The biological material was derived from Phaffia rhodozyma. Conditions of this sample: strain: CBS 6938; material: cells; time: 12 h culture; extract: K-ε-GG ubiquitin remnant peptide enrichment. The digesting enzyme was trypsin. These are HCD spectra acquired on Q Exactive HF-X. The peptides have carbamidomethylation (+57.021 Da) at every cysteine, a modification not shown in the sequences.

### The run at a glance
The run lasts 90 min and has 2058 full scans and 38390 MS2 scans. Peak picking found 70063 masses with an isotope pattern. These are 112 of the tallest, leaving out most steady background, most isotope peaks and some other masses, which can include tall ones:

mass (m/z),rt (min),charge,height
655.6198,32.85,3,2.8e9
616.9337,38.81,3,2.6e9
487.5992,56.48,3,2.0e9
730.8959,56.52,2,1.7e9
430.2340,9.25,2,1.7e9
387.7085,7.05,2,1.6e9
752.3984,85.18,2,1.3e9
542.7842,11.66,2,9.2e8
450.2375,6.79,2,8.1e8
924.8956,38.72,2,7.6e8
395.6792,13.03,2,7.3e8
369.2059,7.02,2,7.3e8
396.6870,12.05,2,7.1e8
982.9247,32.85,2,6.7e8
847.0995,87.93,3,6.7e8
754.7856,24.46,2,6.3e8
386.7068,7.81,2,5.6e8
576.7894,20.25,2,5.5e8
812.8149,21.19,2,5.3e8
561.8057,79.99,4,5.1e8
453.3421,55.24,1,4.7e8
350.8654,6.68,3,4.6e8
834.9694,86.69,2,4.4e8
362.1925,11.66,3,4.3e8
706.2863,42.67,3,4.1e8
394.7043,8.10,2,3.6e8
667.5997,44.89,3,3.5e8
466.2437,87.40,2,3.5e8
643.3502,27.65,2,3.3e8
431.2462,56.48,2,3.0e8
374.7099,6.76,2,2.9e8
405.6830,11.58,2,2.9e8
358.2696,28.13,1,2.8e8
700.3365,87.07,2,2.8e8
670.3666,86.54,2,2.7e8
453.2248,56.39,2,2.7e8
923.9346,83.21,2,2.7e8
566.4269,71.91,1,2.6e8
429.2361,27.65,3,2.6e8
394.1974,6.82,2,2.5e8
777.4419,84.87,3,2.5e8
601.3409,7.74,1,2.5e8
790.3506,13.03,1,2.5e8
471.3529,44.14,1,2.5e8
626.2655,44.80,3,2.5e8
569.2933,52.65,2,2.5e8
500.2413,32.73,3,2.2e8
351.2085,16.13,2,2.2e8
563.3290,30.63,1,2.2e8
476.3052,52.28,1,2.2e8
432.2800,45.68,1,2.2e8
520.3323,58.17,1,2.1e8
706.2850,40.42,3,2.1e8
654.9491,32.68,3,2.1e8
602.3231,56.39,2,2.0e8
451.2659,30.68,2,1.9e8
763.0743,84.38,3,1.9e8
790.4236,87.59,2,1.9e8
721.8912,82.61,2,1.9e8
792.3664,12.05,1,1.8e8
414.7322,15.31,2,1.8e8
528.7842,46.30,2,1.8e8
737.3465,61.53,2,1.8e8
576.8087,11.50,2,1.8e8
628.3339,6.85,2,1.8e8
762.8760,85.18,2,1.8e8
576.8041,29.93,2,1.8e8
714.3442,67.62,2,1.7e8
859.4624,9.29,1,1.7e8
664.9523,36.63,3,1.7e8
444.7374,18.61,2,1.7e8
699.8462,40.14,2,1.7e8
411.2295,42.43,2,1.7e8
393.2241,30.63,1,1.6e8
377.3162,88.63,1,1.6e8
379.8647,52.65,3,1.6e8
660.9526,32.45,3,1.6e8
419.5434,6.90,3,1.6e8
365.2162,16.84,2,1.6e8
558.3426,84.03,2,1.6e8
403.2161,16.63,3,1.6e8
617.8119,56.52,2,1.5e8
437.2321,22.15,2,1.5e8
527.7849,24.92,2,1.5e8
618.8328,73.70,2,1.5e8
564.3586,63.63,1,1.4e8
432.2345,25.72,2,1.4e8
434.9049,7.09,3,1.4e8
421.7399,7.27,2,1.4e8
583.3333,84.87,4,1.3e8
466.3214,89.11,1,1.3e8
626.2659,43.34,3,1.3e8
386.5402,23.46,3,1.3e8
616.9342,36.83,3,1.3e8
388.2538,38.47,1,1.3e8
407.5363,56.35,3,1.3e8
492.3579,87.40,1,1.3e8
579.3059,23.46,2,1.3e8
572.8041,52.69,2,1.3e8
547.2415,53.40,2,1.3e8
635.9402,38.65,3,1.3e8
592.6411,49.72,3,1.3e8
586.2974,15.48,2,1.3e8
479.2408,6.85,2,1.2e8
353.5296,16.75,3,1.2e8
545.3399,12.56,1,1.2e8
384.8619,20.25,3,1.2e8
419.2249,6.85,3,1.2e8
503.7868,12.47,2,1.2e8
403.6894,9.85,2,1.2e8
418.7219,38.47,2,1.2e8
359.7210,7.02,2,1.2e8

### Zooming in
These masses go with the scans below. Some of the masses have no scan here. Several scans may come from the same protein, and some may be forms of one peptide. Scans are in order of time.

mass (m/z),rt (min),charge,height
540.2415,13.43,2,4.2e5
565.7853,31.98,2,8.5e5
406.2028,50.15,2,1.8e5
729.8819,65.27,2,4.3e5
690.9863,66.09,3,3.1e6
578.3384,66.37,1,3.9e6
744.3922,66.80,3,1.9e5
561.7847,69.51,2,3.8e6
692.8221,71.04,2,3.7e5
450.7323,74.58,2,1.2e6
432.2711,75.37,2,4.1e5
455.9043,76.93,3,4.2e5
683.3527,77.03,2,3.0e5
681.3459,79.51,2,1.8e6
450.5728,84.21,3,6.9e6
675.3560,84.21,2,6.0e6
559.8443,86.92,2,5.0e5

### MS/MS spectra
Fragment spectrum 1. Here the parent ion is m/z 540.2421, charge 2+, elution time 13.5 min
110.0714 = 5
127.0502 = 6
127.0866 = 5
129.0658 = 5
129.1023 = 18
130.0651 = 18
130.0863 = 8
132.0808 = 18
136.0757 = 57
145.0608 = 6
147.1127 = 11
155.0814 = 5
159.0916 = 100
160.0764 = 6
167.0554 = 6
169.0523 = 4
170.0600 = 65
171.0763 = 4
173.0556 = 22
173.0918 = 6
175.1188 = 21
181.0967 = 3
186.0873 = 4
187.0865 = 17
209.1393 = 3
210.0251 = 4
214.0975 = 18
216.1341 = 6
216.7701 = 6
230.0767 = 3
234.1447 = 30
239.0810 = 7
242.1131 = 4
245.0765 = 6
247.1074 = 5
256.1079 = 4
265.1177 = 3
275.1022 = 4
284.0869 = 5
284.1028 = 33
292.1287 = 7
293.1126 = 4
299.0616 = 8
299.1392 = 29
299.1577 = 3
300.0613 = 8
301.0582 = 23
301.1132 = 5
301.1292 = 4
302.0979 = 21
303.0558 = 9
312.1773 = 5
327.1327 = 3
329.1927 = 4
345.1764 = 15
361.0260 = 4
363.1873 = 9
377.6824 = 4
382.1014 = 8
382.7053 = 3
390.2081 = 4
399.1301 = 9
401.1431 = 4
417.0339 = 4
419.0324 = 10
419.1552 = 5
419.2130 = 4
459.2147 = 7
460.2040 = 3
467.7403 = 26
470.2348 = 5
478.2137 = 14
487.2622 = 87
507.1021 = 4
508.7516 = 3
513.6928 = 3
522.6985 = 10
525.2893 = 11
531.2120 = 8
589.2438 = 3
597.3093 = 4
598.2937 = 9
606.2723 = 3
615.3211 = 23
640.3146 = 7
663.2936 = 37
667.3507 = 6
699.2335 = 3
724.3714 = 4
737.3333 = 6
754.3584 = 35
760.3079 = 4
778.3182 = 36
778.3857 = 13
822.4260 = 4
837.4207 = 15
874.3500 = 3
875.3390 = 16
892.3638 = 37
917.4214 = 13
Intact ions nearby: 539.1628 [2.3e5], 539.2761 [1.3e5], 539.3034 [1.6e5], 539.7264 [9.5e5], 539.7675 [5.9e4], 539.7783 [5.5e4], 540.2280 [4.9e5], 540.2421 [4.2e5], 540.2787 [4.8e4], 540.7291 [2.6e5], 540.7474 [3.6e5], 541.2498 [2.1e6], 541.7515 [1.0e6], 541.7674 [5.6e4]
First choice: GDEYQPSQR (99%)
Protein: Mitochondrial ribosomal protein L34 (A0A0F7SWR2, Phaffia rhodozyma)
Fragment ions: immonium Y at 136.08; a2 at 145.06; b2 at 173.06; y1 at 175.12; b3-H2O at 284.09; y5-H2O 2+ at 299.16; b3 at 302.10; y3 at 390.21; y4-NH3 at 470.23; y4 at 487.26; y5-H2O at 597.31; y5-NH3 at 598.29; y5 at 615.32; y6 at 778.39
Apparently also in the isolation window: WNDGQDESK [z=2] - y1 at 147.11; y2 at 234.14; b2 at 301.13; y3 at 363.19; y4 at 478.21; y5 at 606.27; y6 at 663.29; y7 at 778.32; y8 at 892.36

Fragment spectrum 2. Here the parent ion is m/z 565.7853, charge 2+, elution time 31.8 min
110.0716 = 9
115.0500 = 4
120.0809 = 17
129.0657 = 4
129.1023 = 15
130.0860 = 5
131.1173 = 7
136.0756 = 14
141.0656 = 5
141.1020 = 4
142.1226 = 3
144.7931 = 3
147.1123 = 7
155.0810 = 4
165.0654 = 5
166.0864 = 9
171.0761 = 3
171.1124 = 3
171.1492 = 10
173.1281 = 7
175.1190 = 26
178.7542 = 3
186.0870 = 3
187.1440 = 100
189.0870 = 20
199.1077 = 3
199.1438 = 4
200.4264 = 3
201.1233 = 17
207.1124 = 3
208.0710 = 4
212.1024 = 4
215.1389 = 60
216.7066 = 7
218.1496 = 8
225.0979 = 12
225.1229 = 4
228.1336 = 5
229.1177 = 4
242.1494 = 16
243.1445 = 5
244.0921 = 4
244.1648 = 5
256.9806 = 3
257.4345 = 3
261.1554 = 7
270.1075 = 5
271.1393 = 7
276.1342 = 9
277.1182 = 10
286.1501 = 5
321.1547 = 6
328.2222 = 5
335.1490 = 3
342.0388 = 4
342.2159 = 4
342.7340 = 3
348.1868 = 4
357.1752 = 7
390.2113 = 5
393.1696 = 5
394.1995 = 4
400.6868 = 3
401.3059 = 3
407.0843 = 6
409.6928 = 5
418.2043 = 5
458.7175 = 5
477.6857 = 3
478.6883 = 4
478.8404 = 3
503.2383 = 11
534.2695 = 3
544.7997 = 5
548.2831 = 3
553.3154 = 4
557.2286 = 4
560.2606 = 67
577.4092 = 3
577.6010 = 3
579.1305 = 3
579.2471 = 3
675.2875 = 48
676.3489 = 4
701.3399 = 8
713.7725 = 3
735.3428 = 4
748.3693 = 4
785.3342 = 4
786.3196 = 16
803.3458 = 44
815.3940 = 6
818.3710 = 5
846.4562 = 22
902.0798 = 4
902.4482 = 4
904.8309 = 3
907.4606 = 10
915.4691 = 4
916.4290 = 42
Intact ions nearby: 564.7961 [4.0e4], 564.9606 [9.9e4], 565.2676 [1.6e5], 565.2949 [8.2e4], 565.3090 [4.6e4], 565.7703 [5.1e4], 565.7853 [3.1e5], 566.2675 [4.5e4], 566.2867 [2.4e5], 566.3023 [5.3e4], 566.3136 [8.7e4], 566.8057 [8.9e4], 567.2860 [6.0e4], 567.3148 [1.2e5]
First choice: TIIQDGPACR (99%)
Protein: COPII vesicle protein (A0A0F7SFH4, Phaffia rhodozyma)
Fragment ions: GP internal at 155.08; y1 at 175.12; a2 at 187.14; b2 at 215.14; IQ internal at 242.15; QD internal at 244.09; DGP internal at 270.11; b3 at 328.22; y2 at 335.15; IQD internal at 357.18; y7-H2O 2+ at 393.17; y8 2+ at 458.72; y4 at 503.24; y5 at 560.26; y6 at 675.29; y7-H2O at 785.33; y7-NH3 at 786.32; y7 at 803.35; y8 at 916.43

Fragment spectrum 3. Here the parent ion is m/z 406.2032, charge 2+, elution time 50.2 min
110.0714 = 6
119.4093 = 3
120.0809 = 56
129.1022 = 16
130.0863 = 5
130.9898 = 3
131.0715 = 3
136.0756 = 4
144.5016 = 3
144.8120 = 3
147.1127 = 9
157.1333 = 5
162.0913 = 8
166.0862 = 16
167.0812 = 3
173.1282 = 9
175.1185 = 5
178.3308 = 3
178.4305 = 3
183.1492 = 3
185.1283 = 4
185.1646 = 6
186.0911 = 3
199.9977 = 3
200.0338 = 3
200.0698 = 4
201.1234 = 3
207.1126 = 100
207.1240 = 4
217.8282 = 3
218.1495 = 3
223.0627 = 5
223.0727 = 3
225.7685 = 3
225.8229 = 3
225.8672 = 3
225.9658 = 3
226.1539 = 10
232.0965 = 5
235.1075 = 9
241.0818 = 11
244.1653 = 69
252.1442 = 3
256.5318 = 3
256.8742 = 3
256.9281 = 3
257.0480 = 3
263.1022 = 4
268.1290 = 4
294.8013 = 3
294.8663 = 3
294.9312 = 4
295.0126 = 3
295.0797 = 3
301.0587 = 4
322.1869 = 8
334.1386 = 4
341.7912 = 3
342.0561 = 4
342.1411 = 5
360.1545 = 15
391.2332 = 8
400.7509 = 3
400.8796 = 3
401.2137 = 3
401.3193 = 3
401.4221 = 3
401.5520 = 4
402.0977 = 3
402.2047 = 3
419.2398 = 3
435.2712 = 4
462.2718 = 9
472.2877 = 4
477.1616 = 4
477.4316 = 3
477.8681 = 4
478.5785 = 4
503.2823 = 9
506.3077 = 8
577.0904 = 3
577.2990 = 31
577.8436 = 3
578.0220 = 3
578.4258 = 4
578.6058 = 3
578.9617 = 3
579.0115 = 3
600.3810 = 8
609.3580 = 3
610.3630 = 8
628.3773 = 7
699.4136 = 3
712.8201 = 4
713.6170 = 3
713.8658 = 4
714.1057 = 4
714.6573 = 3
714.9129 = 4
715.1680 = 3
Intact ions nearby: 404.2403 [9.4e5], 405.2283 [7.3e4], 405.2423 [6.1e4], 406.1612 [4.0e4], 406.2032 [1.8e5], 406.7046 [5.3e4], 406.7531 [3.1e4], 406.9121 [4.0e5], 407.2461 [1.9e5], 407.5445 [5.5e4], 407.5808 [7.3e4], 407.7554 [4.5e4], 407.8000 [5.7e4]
First choice: SFDAFPK (98%)
Protein: COPII vesicle protein (A0A0F7SFH4, Phaffia rhodozyma)
Fragment ions: immonium F at 120.08; y1-H2O at 129.10; y1-NH3 at 130.09; y1 at 147.11; a2 at 207.11; y2-H2O at 226.15; b2 at 235.11; y2 at 244.17; FD internal at 263.10; FDA internal at 334.14; y3 at 391.23; y4 at 462.27; y5 at 577.30

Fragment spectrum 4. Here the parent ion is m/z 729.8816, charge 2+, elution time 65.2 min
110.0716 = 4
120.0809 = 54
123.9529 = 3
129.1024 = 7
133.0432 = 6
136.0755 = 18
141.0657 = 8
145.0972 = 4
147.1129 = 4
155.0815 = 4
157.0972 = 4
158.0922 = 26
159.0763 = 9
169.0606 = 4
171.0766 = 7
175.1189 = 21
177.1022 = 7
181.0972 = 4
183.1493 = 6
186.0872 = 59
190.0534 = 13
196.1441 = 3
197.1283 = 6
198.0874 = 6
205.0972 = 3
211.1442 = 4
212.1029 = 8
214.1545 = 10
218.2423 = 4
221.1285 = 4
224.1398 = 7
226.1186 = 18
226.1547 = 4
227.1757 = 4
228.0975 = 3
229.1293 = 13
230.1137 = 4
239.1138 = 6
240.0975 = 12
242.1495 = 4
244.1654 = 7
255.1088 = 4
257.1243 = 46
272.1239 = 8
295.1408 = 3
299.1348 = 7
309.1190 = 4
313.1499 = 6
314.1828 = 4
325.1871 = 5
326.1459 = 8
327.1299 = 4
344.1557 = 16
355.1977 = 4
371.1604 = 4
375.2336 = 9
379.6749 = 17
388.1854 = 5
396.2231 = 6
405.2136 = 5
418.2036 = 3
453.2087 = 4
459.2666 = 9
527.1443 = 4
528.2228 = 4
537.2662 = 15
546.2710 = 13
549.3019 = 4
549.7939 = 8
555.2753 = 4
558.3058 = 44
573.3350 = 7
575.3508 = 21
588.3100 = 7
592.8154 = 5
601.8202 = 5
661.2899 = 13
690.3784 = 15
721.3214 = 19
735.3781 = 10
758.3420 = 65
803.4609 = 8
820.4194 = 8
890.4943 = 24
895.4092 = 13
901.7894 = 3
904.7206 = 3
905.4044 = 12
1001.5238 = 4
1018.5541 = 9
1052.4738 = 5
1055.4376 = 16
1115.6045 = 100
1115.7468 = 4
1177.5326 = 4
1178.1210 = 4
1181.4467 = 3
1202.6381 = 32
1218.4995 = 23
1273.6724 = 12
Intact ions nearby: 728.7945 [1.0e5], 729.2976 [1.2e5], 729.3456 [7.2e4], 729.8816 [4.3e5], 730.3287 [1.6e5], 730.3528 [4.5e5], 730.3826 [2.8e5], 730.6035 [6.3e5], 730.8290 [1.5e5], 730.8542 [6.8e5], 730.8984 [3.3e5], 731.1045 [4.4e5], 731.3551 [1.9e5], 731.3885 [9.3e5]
First choice: NAASPQSLDSLSIR (99%)
Protein: Small nuclear ribonucleoprotein Sm D1 (A0A0F7SG30, Phaffia rhodozyma)
Fragment ions: AS-H2O internal at 141.07; a2 at 158.09; AS internal at 159.08; b2-NH3 at 169.06; y1 at 175.12; b2 at 186.09; AAS-H2O internal at 212.10; PQ internal at 226.12; a3 at 229.13; AAS internal at 230.11; b3-H2O at 239.11; b3-NH3 at 240.10; b3 at 257.12; SPQ-H2O internal at 295.14; SPQ internal at 313.15; b4-H2O at 326.15; b4-NH3 at 327.13; b4 at 344.16; y3 at 375.23; y10-H2O 2+ at 549.30; y10-NH3 2+ at 549.79; y10 2+ at 558.31; y5 at 575.35; y11-H2O 2+ at 592.82; y11 2+ at 601.82; y6 at 690.38; y7 at 803.46; y8 at 890.49; y9-NH3 at 1001.52; y9 at 1018.55; y10 at 1115.60; y11 at 1202.64; y12 at 1273.67
Apparently also in the isolation window: QLYCCFEANVR [z=2] - b2 at 242.15; b3 at 405.21; y4 at 459.27; y5 at 588.31; y6 at 735.38; y7 at 895.41; y8 at 1055.44; y9 at 1218.50

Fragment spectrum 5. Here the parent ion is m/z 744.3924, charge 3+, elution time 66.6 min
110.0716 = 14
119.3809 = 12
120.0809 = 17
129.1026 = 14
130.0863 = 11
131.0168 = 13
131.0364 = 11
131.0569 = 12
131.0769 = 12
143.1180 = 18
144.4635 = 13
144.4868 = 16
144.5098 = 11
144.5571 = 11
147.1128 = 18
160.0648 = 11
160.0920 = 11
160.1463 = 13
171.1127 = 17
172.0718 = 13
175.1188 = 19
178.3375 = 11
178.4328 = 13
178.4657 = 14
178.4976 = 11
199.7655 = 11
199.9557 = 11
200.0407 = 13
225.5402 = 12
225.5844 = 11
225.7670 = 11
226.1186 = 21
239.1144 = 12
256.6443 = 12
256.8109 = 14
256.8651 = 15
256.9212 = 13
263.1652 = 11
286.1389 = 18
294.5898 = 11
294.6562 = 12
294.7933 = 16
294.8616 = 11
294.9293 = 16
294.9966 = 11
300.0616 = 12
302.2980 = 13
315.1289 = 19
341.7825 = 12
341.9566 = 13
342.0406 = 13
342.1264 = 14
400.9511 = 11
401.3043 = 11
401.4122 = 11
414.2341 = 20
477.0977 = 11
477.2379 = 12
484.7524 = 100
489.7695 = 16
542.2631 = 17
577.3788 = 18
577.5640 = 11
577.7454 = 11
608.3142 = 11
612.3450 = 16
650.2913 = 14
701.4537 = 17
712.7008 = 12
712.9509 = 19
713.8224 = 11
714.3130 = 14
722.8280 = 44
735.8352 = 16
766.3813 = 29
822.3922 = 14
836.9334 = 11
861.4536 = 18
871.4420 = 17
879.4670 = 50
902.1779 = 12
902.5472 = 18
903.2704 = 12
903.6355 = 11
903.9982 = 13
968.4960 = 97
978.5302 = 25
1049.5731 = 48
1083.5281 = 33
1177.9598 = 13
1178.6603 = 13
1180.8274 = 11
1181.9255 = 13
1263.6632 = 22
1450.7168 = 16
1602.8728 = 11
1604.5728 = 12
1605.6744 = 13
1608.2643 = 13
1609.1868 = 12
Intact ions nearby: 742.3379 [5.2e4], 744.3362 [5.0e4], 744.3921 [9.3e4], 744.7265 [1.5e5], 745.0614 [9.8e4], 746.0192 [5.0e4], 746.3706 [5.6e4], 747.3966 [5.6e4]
First choice: NGSVIHGTIVAVDPQMNTHLK (99%)
Protein: Small nuclear ribonucleoprotein Sm D1 (A0A0F7SG30, Phaffia rhodozyma)
Fragment ions: immonium H at 110.07; y1-H2O at 129.10; y1-NH3 at 130.09; y1 at 147.11; b2 at 172.07; AVD internal at 286.14; y8 2+ at 484.75; b10 2+ at 489.77; y9 2+ at 542.26; b6 at 608.31; y5 at 612.35; b8 at 766.38; b9-H2O at 861.45; y7 at 871.44; b9 at 879.47; y8 at 968.50; b10 at 978.53; b11 at 1049.57; y9 at 1083.53; b13 at 1263.66

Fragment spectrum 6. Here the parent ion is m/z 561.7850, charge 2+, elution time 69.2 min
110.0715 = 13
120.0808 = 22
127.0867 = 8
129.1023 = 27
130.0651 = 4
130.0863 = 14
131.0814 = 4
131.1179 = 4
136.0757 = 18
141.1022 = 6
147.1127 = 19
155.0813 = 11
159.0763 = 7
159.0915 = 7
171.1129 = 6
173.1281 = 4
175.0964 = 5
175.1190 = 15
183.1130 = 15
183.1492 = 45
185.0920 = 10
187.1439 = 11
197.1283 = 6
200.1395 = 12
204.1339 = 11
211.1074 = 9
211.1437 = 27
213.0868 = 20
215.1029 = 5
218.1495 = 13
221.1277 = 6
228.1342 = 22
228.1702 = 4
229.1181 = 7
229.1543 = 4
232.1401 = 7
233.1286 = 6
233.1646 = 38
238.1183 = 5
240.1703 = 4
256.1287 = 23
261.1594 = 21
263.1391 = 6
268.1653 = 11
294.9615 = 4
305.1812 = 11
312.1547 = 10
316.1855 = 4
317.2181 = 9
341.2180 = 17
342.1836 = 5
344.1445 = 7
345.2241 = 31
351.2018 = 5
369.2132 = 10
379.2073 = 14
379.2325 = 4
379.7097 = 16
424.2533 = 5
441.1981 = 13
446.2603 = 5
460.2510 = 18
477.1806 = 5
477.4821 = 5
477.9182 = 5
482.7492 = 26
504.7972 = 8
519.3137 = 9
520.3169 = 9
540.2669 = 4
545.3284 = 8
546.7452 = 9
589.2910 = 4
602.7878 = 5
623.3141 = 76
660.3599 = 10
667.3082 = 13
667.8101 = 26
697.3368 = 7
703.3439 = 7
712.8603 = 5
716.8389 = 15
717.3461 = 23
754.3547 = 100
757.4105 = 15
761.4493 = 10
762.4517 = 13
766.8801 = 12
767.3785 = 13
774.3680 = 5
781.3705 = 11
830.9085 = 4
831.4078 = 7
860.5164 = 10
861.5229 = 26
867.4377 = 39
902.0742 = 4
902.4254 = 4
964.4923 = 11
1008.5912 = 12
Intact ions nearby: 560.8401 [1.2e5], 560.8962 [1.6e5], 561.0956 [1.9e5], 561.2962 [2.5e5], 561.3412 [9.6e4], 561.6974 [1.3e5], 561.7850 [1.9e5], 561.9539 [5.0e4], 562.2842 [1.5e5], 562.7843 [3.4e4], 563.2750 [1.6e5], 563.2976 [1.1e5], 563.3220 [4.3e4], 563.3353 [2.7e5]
First choice: TGPLMYDLGR (99%)
Protein: Oligosaccharyltransferase, gamma subunit (A0A0F7SRE3, Phaffia rhodozyma)
Fragment ions: a2 at 131.08; immonium Y at 136.08; b2 at 159.08; y1 at 175.12; a3 at 228.13; y2 at 232.14; b3-H2O at 238.12; b3 at 256.13; GPL internal at 268.17; a4 at 341.22; PLM internal at 342.18; y3 at 345.22; b4-H2O at 351.20; b4 at 369.21; y4 at 460.25; y8 2+ at 482.75; y5 at 623.31; y6 at 754.35; y7 at 867.44; y8 at 964.49

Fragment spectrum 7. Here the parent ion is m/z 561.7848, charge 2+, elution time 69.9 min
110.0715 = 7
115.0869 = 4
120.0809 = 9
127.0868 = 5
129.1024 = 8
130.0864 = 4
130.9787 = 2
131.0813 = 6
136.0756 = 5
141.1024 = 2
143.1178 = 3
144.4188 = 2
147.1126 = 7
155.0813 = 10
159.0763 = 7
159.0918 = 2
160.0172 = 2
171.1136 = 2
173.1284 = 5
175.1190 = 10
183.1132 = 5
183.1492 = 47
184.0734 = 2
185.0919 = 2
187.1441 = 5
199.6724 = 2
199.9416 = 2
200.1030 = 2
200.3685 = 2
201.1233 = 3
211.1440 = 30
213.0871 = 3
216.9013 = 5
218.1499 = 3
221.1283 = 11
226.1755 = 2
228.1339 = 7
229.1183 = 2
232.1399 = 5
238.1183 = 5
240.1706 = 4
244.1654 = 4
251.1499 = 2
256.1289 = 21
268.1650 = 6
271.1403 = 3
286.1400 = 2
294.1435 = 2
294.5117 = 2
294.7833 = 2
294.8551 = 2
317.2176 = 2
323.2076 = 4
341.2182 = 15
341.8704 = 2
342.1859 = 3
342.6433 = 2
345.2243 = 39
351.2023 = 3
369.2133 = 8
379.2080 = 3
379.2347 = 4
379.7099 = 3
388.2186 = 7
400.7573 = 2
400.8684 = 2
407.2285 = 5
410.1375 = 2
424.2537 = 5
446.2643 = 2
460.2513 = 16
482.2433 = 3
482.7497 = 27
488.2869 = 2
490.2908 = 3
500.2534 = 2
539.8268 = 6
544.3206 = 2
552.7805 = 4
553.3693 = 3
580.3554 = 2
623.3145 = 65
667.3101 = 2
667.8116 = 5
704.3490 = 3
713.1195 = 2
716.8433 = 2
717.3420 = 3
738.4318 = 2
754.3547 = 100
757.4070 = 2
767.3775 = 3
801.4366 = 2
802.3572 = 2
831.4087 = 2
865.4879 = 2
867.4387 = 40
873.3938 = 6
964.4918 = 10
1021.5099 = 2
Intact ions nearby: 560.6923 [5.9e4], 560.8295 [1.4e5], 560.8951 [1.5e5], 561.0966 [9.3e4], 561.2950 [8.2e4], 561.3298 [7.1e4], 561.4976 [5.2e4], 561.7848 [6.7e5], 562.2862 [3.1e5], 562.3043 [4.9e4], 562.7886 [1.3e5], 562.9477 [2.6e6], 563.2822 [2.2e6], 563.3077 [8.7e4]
Same precursor as scan 6. Shared peaks include that scan's y2, y3, y4, y5, y6, y7, y8 and y8 2+.
First choice: TGPLMYDLGR (99%)
Protein: Oligosaccharyltransferase, gamma subunit (A0A0F7SRE3, Phaffia rhodozyma)
Fragment ions: GP-CO internal at 127.09; a2 at 131.08; immonium Y at 136.08; LG-CO internal at 143.12; GP internal at 155.08; b2 at 159.08; LG internal at 171.11; y1 at 175.12; PL-CO internal at 183.15; DL-CO internal at 201.12; PL internal at 211.14; a3 at 228.13; DL internal at 229.12; y2 at 232.14; b3-H2O at 238.12; b3 at 256.13; GPL internal at 268.17; DLG internal at 286.14; a4 at 341.22; PLM internal at 342.19; y3 at 345.22; b4-H2O at 351.20; b4 at 369.21; MYD internal at 410.14; y4 at 460.25; b5-H2O at 482.24; y8 2+ at 482.75; b5 at 500.25; precursor-H2O 2+ at 552.78; y5 at 623.31; y6 at 754.35; y7 at 867.44; y8 at 964.49; y9 at 1021.51

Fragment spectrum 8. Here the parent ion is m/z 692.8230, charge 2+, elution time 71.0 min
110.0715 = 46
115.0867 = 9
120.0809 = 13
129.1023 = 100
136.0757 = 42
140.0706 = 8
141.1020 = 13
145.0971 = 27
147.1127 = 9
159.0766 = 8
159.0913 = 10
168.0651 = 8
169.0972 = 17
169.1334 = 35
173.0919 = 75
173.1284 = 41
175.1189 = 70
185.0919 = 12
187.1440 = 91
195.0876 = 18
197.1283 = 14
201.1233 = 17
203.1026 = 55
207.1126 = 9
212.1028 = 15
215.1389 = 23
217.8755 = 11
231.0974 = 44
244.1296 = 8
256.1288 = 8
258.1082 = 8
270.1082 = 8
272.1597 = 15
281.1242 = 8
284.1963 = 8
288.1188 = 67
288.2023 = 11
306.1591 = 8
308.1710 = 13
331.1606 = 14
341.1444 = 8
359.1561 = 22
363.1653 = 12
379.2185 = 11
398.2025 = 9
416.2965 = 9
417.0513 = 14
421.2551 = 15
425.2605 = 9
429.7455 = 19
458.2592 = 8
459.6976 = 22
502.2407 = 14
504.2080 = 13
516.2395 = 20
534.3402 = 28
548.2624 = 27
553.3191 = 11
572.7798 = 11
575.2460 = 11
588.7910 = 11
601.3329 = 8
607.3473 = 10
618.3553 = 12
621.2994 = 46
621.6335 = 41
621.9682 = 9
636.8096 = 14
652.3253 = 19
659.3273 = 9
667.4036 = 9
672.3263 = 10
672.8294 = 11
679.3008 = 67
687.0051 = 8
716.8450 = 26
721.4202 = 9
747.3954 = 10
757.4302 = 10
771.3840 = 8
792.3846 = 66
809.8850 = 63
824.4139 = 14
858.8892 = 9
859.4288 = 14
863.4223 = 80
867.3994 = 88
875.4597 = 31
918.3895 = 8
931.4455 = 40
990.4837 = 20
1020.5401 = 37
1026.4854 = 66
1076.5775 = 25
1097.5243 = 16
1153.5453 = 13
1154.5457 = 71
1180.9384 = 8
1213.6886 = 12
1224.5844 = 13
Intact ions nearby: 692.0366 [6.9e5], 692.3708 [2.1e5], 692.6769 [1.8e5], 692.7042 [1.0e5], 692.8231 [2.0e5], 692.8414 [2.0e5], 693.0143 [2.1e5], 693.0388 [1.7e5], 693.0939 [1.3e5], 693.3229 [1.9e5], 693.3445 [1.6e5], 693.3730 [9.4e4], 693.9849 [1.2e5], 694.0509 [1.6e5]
First choice: TEGAYAIMNQMR (99%)
Protein: Serine/threonine-protein kinase TOR (A0A0F7SSB8, Phaffia rhodozyma)
Fragment ions: immonium Y at 136.08; y1 at 175.12; a2 at 203.10; b2 at 231.10; EGA internal at 258.11; b3-H2O at 270.11; b3 at 288.12; y2 at 306.16; a4 at 331.16; b4-H2O at 341.14; b4 at 359.16; GAYA internal at 363.17; b5-H2O at 504.21; y4 at 548.26; b6-H2O at 575.25; y5 at 679.30; y6 at 792.38; y7 at 863.42; y8 at 1026.49; y9 at 1097.52; y10 at 1154.55
Apparently also in the isolation window: TAVPASIHCDHLIQAYDGAESDLKR [z=4] - b2 at 173.09; b3 at 272.16; y3 at 416.30; y5 at 618.36; y6 at 747.40; y8 at 875.46; y9 at 990.48; y10 at 1153.55; y11 at 1224.58

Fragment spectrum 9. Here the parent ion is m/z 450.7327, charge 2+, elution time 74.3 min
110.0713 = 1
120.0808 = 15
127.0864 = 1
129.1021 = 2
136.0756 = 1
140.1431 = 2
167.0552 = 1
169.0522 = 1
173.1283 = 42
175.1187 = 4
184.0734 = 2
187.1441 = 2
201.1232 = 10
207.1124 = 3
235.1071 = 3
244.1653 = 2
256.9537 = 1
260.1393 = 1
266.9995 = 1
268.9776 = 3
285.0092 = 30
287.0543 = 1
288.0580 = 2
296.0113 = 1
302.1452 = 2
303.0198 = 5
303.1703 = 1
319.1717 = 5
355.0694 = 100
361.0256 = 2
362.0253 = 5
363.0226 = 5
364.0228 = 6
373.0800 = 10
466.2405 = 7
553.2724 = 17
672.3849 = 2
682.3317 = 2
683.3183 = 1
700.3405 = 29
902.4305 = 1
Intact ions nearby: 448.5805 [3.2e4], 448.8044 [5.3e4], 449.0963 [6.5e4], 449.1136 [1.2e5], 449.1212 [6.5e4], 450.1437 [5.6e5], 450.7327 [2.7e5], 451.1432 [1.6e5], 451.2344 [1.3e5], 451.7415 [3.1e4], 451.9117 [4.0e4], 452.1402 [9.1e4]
First choice: SLFSFGSR (95%)
Protein: COPII vesicle protein (A0A0F7SFH4, Phaffia rhodozyma)
Fragment ions: immonium F at 120.08; a2 at 173.13; y1 at 175.12; b2 at 201.12; FS-CO internal at 207.11; FS internal at 235.11; y3-NH3 at 302.15; y3 at 319.17; y4 at 466.24; y5 at 553.27; y6-H2O at 682.33; y6-NH3 at 683.32; y6 at 700.34

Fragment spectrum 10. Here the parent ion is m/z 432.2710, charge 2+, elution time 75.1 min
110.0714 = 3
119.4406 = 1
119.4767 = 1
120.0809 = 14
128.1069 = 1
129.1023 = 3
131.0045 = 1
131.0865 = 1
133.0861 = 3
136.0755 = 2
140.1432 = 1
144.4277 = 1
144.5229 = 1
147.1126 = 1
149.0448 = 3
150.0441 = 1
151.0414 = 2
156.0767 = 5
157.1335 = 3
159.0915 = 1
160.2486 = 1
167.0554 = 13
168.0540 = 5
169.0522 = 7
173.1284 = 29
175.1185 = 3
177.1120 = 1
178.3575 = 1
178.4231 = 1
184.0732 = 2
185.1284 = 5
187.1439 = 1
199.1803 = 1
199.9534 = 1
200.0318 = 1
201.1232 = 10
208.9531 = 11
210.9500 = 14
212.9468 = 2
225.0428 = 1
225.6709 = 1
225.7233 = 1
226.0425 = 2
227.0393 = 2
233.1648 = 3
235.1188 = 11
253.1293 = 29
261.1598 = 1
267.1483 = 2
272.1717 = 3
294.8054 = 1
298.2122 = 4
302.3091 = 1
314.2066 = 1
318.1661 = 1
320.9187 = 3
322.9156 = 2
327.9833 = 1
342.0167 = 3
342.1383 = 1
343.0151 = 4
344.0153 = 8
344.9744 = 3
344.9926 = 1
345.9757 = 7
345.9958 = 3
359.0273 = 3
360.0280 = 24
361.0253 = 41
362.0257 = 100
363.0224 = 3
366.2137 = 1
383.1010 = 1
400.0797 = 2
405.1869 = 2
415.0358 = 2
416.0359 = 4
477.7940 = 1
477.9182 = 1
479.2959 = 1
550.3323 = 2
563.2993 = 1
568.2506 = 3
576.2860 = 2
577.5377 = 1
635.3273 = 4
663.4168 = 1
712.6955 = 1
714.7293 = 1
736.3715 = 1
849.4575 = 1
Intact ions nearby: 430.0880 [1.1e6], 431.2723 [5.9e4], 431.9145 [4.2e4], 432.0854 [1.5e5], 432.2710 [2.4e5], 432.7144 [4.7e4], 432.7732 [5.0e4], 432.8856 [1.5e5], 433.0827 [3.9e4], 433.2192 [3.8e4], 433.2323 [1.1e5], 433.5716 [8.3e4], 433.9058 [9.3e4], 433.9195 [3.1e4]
First choice: TVIALIPH (85%)
Protein: Serine/threonine-protein kinase TOR (A0A0F7SSB8, Phaffia rhodozyma)
Fragment ions: immonium H at 110.07; y1 at 156.08; a2 at 173.13; b2 at 201.12; y2-H2O at 235.12; y2 at 253.13; b3 at 314.21; y3 at 366.21; y4 at 479.30; y5 at 550.33; y6 at 663.42

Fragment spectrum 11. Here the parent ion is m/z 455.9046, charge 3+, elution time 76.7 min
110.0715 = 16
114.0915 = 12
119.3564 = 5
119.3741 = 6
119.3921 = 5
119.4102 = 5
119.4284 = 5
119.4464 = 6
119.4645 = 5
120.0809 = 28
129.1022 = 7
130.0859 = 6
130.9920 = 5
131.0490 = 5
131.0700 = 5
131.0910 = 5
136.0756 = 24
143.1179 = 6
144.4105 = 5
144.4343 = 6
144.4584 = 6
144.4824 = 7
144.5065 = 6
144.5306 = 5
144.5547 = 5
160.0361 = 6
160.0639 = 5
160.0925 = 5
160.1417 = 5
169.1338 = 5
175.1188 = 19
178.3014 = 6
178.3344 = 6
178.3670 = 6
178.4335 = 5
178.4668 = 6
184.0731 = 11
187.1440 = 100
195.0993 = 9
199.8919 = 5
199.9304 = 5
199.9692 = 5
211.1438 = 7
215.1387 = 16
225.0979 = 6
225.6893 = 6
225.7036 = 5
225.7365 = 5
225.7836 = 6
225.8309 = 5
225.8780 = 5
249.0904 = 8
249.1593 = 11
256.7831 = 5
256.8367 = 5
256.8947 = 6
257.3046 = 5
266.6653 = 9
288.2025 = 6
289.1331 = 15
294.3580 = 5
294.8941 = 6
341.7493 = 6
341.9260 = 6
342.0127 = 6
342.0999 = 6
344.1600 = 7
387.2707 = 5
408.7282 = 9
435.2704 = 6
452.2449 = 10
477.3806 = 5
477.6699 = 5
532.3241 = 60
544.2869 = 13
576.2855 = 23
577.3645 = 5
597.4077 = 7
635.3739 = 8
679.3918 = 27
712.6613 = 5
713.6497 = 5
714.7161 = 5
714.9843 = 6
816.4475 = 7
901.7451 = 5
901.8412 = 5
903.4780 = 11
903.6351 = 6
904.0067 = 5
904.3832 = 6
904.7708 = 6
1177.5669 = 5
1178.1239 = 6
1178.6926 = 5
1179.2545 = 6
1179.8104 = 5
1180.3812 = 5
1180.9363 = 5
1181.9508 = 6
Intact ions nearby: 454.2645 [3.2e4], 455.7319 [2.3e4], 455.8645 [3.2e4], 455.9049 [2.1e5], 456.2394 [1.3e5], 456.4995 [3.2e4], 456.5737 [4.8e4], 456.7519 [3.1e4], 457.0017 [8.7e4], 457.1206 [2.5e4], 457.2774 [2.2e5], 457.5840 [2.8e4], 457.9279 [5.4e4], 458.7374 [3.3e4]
First choice: TLM[+15.9949]TSHFPFLR (99%)
Protein: mRNA export factor TAP/MEX67 (A0A0F7SX72, Phaffia rhodozyma)
Fragment ions: immonium H at 110.07; immonium F at 120.08; y1 at 175.12; a2 at 187.14; b2 at 215.14; SH internal at 225.10; M[+15.9949]T internal at 249.09; y4 2+ at 266.67; y2 at 288.20; b6 2+ at 344.16; y6 2+ at 408.73; y3 at 435.27; y7 2+ at 452.24; y4 at 532.32; y9-CH4SO 2+ at 544.29; y9 2+ at 576.29; y5 at 679.39; y6 at 816.45; y7 at 903.48

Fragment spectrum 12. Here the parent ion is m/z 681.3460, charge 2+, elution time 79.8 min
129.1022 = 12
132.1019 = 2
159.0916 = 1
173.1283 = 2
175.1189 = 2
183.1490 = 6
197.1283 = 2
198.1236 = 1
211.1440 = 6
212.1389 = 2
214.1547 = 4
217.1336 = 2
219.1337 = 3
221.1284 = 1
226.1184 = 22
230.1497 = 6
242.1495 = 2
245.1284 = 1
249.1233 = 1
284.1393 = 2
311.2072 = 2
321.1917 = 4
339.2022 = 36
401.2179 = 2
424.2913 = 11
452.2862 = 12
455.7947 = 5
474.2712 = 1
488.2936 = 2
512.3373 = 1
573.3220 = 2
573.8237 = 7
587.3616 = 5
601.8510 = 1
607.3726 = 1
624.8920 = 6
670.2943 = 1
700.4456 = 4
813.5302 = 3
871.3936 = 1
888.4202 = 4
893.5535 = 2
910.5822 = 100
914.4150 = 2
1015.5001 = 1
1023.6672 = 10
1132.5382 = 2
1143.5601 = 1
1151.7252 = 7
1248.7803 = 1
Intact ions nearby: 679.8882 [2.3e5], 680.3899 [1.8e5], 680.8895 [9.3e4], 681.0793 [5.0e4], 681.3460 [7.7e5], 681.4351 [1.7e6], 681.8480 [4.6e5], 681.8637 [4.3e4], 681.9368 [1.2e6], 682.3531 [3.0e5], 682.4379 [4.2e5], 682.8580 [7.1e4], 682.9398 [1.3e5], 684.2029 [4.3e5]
First choice: none found

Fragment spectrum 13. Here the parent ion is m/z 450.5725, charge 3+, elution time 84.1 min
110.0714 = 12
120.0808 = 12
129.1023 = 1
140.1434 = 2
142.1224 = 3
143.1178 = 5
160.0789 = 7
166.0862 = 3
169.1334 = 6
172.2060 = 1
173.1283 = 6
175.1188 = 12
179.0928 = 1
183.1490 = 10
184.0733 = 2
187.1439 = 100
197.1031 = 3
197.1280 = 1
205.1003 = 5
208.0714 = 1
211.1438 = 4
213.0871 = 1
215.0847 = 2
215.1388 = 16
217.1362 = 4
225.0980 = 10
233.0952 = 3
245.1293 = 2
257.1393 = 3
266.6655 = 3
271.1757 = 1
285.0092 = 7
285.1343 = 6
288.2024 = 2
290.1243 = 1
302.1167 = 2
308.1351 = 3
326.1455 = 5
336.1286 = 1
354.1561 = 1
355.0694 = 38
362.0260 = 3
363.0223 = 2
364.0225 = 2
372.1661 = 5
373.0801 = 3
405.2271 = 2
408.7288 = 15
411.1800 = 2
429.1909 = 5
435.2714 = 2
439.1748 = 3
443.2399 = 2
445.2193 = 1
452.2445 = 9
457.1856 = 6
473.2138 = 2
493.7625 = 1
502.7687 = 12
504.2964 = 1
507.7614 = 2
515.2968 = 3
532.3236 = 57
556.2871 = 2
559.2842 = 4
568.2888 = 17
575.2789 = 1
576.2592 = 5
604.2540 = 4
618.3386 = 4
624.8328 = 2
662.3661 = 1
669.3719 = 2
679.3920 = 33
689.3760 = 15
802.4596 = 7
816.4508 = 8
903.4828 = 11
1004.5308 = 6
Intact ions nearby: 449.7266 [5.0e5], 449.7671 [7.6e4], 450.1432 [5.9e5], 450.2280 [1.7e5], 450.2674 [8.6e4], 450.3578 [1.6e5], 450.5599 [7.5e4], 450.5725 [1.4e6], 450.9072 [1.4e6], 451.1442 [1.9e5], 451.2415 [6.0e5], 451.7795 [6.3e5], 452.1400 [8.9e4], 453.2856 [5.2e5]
Compared with scan 11, the neutral mass is about 16.00 Da lighter. The peaks in common include scan 11's y3, y4, y4 2+, y5, y6, y6 2+, y7 and y7 2+. Moved by the same mass, divided by the ion's charge: that scan's y9 2+ to 568.29.
First choice: TLMTSHFPFLR (99%)
Protein: mRNA export factor TAP/MEX67 (A0A0F7SX72, Phaffia rhodozyma)
Fragment ions: immonium H at 110.07; immonium F at 120.08; y1 at 175.12; a2 at 187.14; SH-CO internal at 197.10; b2-H2O at 197.13; MT-CO internal at 205.10; MT-H2O internal at 215.08; b2 at 215.14; LM-CO internal at 217.14; SH internal at 225.10; MT internal at 233.10; LM internal at 245.13; HF-CO internal at 257.14; y4 2+ at 266.67; y2-NH3 at 271.18; HF internal at 285.13; y2 at 288.20; TSH-H2O internal at 308.14; TSH internal at 326.15; SHF-H2O internal at 354.16; SHF internal at 372.17; y6 2+ at 408.73; y3 at 435.27; y7-H2O 2+ at 443.24; y7 2+ at 452.24; MTSH internal at 457.19; TSHF internal at 473.21; y8-H2O 2+ at 493.76; y8 2+ at 502.77; y4-NH3 at 515.30; y4 at 532.32; y9-H2O 2+ at 559.28; y9 2+ at 568.29; y10 2+ at 624.83; y5-NH3 at 662.37; y5 at 679.39; y6 at 816.45; y7 at 903.48; y8 at 1004.53

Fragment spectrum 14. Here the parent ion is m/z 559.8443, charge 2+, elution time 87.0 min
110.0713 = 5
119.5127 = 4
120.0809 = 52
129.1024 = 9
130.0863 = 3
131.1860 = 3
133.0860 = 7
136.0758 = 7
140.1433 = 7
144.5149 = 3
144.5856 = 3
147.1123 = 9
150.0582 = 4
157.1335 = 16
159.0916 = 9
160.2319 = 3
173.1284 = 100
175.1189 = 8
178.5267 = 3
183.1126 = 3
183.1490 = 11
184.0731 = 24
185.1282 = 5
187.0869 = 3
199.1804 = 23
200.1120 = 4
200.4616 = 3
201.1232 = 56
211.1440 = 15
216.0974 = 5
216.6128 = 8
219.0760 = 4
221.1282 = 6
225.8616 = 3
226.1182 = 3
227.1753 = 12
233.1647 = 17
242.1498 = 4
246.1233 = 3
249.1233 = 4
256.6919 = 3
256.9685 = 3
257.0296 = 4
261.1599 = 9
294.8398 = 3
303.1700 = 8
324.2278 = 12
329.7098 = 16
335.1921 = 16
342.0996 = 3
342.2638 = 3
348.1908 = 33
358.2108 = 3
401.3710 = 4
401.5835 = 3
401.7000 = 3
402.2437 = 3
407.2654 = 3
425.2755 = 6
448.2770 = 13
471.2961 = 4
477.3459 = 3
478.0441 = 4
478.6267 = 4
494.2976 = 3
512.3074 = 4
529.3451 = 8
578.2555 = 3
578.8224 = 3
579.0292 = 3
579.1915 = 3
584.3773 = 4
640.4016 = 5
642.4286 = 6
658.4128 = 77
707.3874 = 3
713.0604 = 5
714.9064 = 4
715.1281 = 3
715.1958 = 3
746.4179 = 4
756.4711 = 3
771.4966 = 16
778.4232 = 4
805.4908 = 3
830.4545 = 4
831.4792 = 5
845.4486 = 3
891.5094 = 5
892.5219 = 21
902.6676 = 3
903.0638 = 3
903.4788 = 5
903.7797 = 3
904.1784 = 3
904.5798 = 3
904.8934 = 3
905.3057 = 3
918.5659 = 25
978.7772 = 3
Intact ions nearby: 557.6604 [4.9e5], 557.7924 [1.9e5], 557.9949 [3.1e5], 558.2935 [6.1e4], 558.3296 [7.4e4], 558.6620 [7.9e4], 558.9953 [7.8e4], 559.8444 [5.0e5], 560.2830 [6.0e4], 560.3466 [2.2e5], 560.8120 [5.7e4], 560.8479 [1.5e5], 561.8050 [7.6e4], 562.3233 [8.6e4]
First choice: SLFLPIITSK (99%)
Protein: Oligosaccharyltransferase, gamma subunit (A0A0F7SRE3, Phaffia rhodozyma)
Fragment ions: immonium F at 120.08; y1-H2O at 129.10; y1-NH3 at 130.09; y1 at 147.11; a2 at 173.13; b2-H2O at 183.11; LP-CO internal at 183.15; II-CO internal at 199.18; b2 at 201.12; LP internal at 211.14; II internal at 227.18; LF-CO internal at 233.16; LF internal at 261.16; LPI internal at 324.23; y6 2+ at 329.71; y3 at 335.19; b3 at 348.19; FLP internal at 358.21; PIIT internal at 425.28; y4 at 448.28; LFLP internal at 471.30; PIITS internal at 512.31; y6-H2O at 640.40; y6 at 658.41; y7 at 771.50; y8 at 918.57

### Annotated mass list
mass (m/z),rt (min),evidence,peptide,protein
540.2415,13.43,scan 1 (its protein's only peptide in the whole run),GDEYQPSQR,Mitochondrial ribosomal protein L34 (A0A0F7SWR2) (rests on one peptide)
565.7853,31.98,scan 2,TIIQDGPACR,COPII vesicle protein (A0A0F7SFH4)
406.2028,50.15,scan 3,SFDAFPK,COPII vesicle protein (A0A0F7SFH4)
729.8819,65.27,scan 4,NAASPQSLDSLSIR,Small nuclear ribonucleoprotein Sm D1 (A0A0F7SG30)
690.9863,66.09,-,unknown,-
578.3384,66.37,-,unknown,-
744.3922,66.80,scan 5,NGSVIHGTIVAVDPQMNTHLK,Small nuclear ribonucleoprotein Sm D1 (A0A0F7SG30)
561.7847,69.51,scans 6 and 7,TGPLMYDLGR,"Oligosaccharyltransferase, gamma subunit (A0A0F7SRE3)"
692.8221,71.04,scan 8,TEGAYAIMNQMR,Serine/threonine-protein kinase TOR (A0A0F7SSB8)
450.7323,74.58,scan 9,SLFSFGSR,COPII vesicle protein (A0A0F7SFH4)
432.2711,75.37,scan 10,TVIALIPH,Serine/threonine-protein kinase TOR (A0A0F7SSB8)
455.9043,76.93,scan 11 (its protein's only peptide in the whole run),TLM[+15.9949]TSHFPFLR,mRNA export factor TAP/MEX67 (A0A0F7SX72) (rests on one peptide)
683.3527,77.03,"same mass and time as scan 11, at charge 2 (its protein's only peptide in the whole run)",TLM[+15.9949]TSHFPFLR,mRNA export factor TAP/MEX67 (A0A0F7SX72) (rests on one peptide)
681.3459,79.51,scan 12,unknown,-
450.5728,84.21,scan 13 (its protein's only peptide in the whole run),TLMTSHFPFLR,mRNA export factor TAP/MEX67 (A0A0F7SX72) (rests on one peptide)
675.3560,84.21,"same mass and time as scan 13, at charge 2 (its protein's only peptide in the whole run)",TLMTSHFPFLR,mRNA export factor TAP/MEX67 (A0A0F7SX72) (rests on one peptide)
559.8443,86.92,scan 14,SLFLPIITSK,"Oligosaccharyltransferase, gamma subunit (A0A0F7SRE3)"

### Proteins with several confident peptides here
- Scans 2, 3 and 9: 3 peptides of COPII vesicle protein (A0A0F7SFH4, Phaffia rhodozyma). These scans cover residues 71-77, 210-217 and 229-238 of its 433 residues.
- Scans 4 and 5: 2 peptides of Small nuclear ribonucleoprotein Sm D1 (A0A0F7SG30, Phaffia rhodozyma). These scans cover residues 21-41 and 49-62 of its 127 residues.
- Scans 6, 7 and 14: 2 peptides of Oligosaccharyltransferase, gamma subunit (A0A0F7SRE3, Phaffia rhodozyma). These scans cover residues 144-153 and 203-212 of its 329 residues.
- Scans 8 and 10: 2 peptides of Serine/threonine-protein kinase TOR (A0A0F7SSB8, Phaffia rhodozyma). These scans cover residues 300-307 and 1826-1837 of its 2378 residues.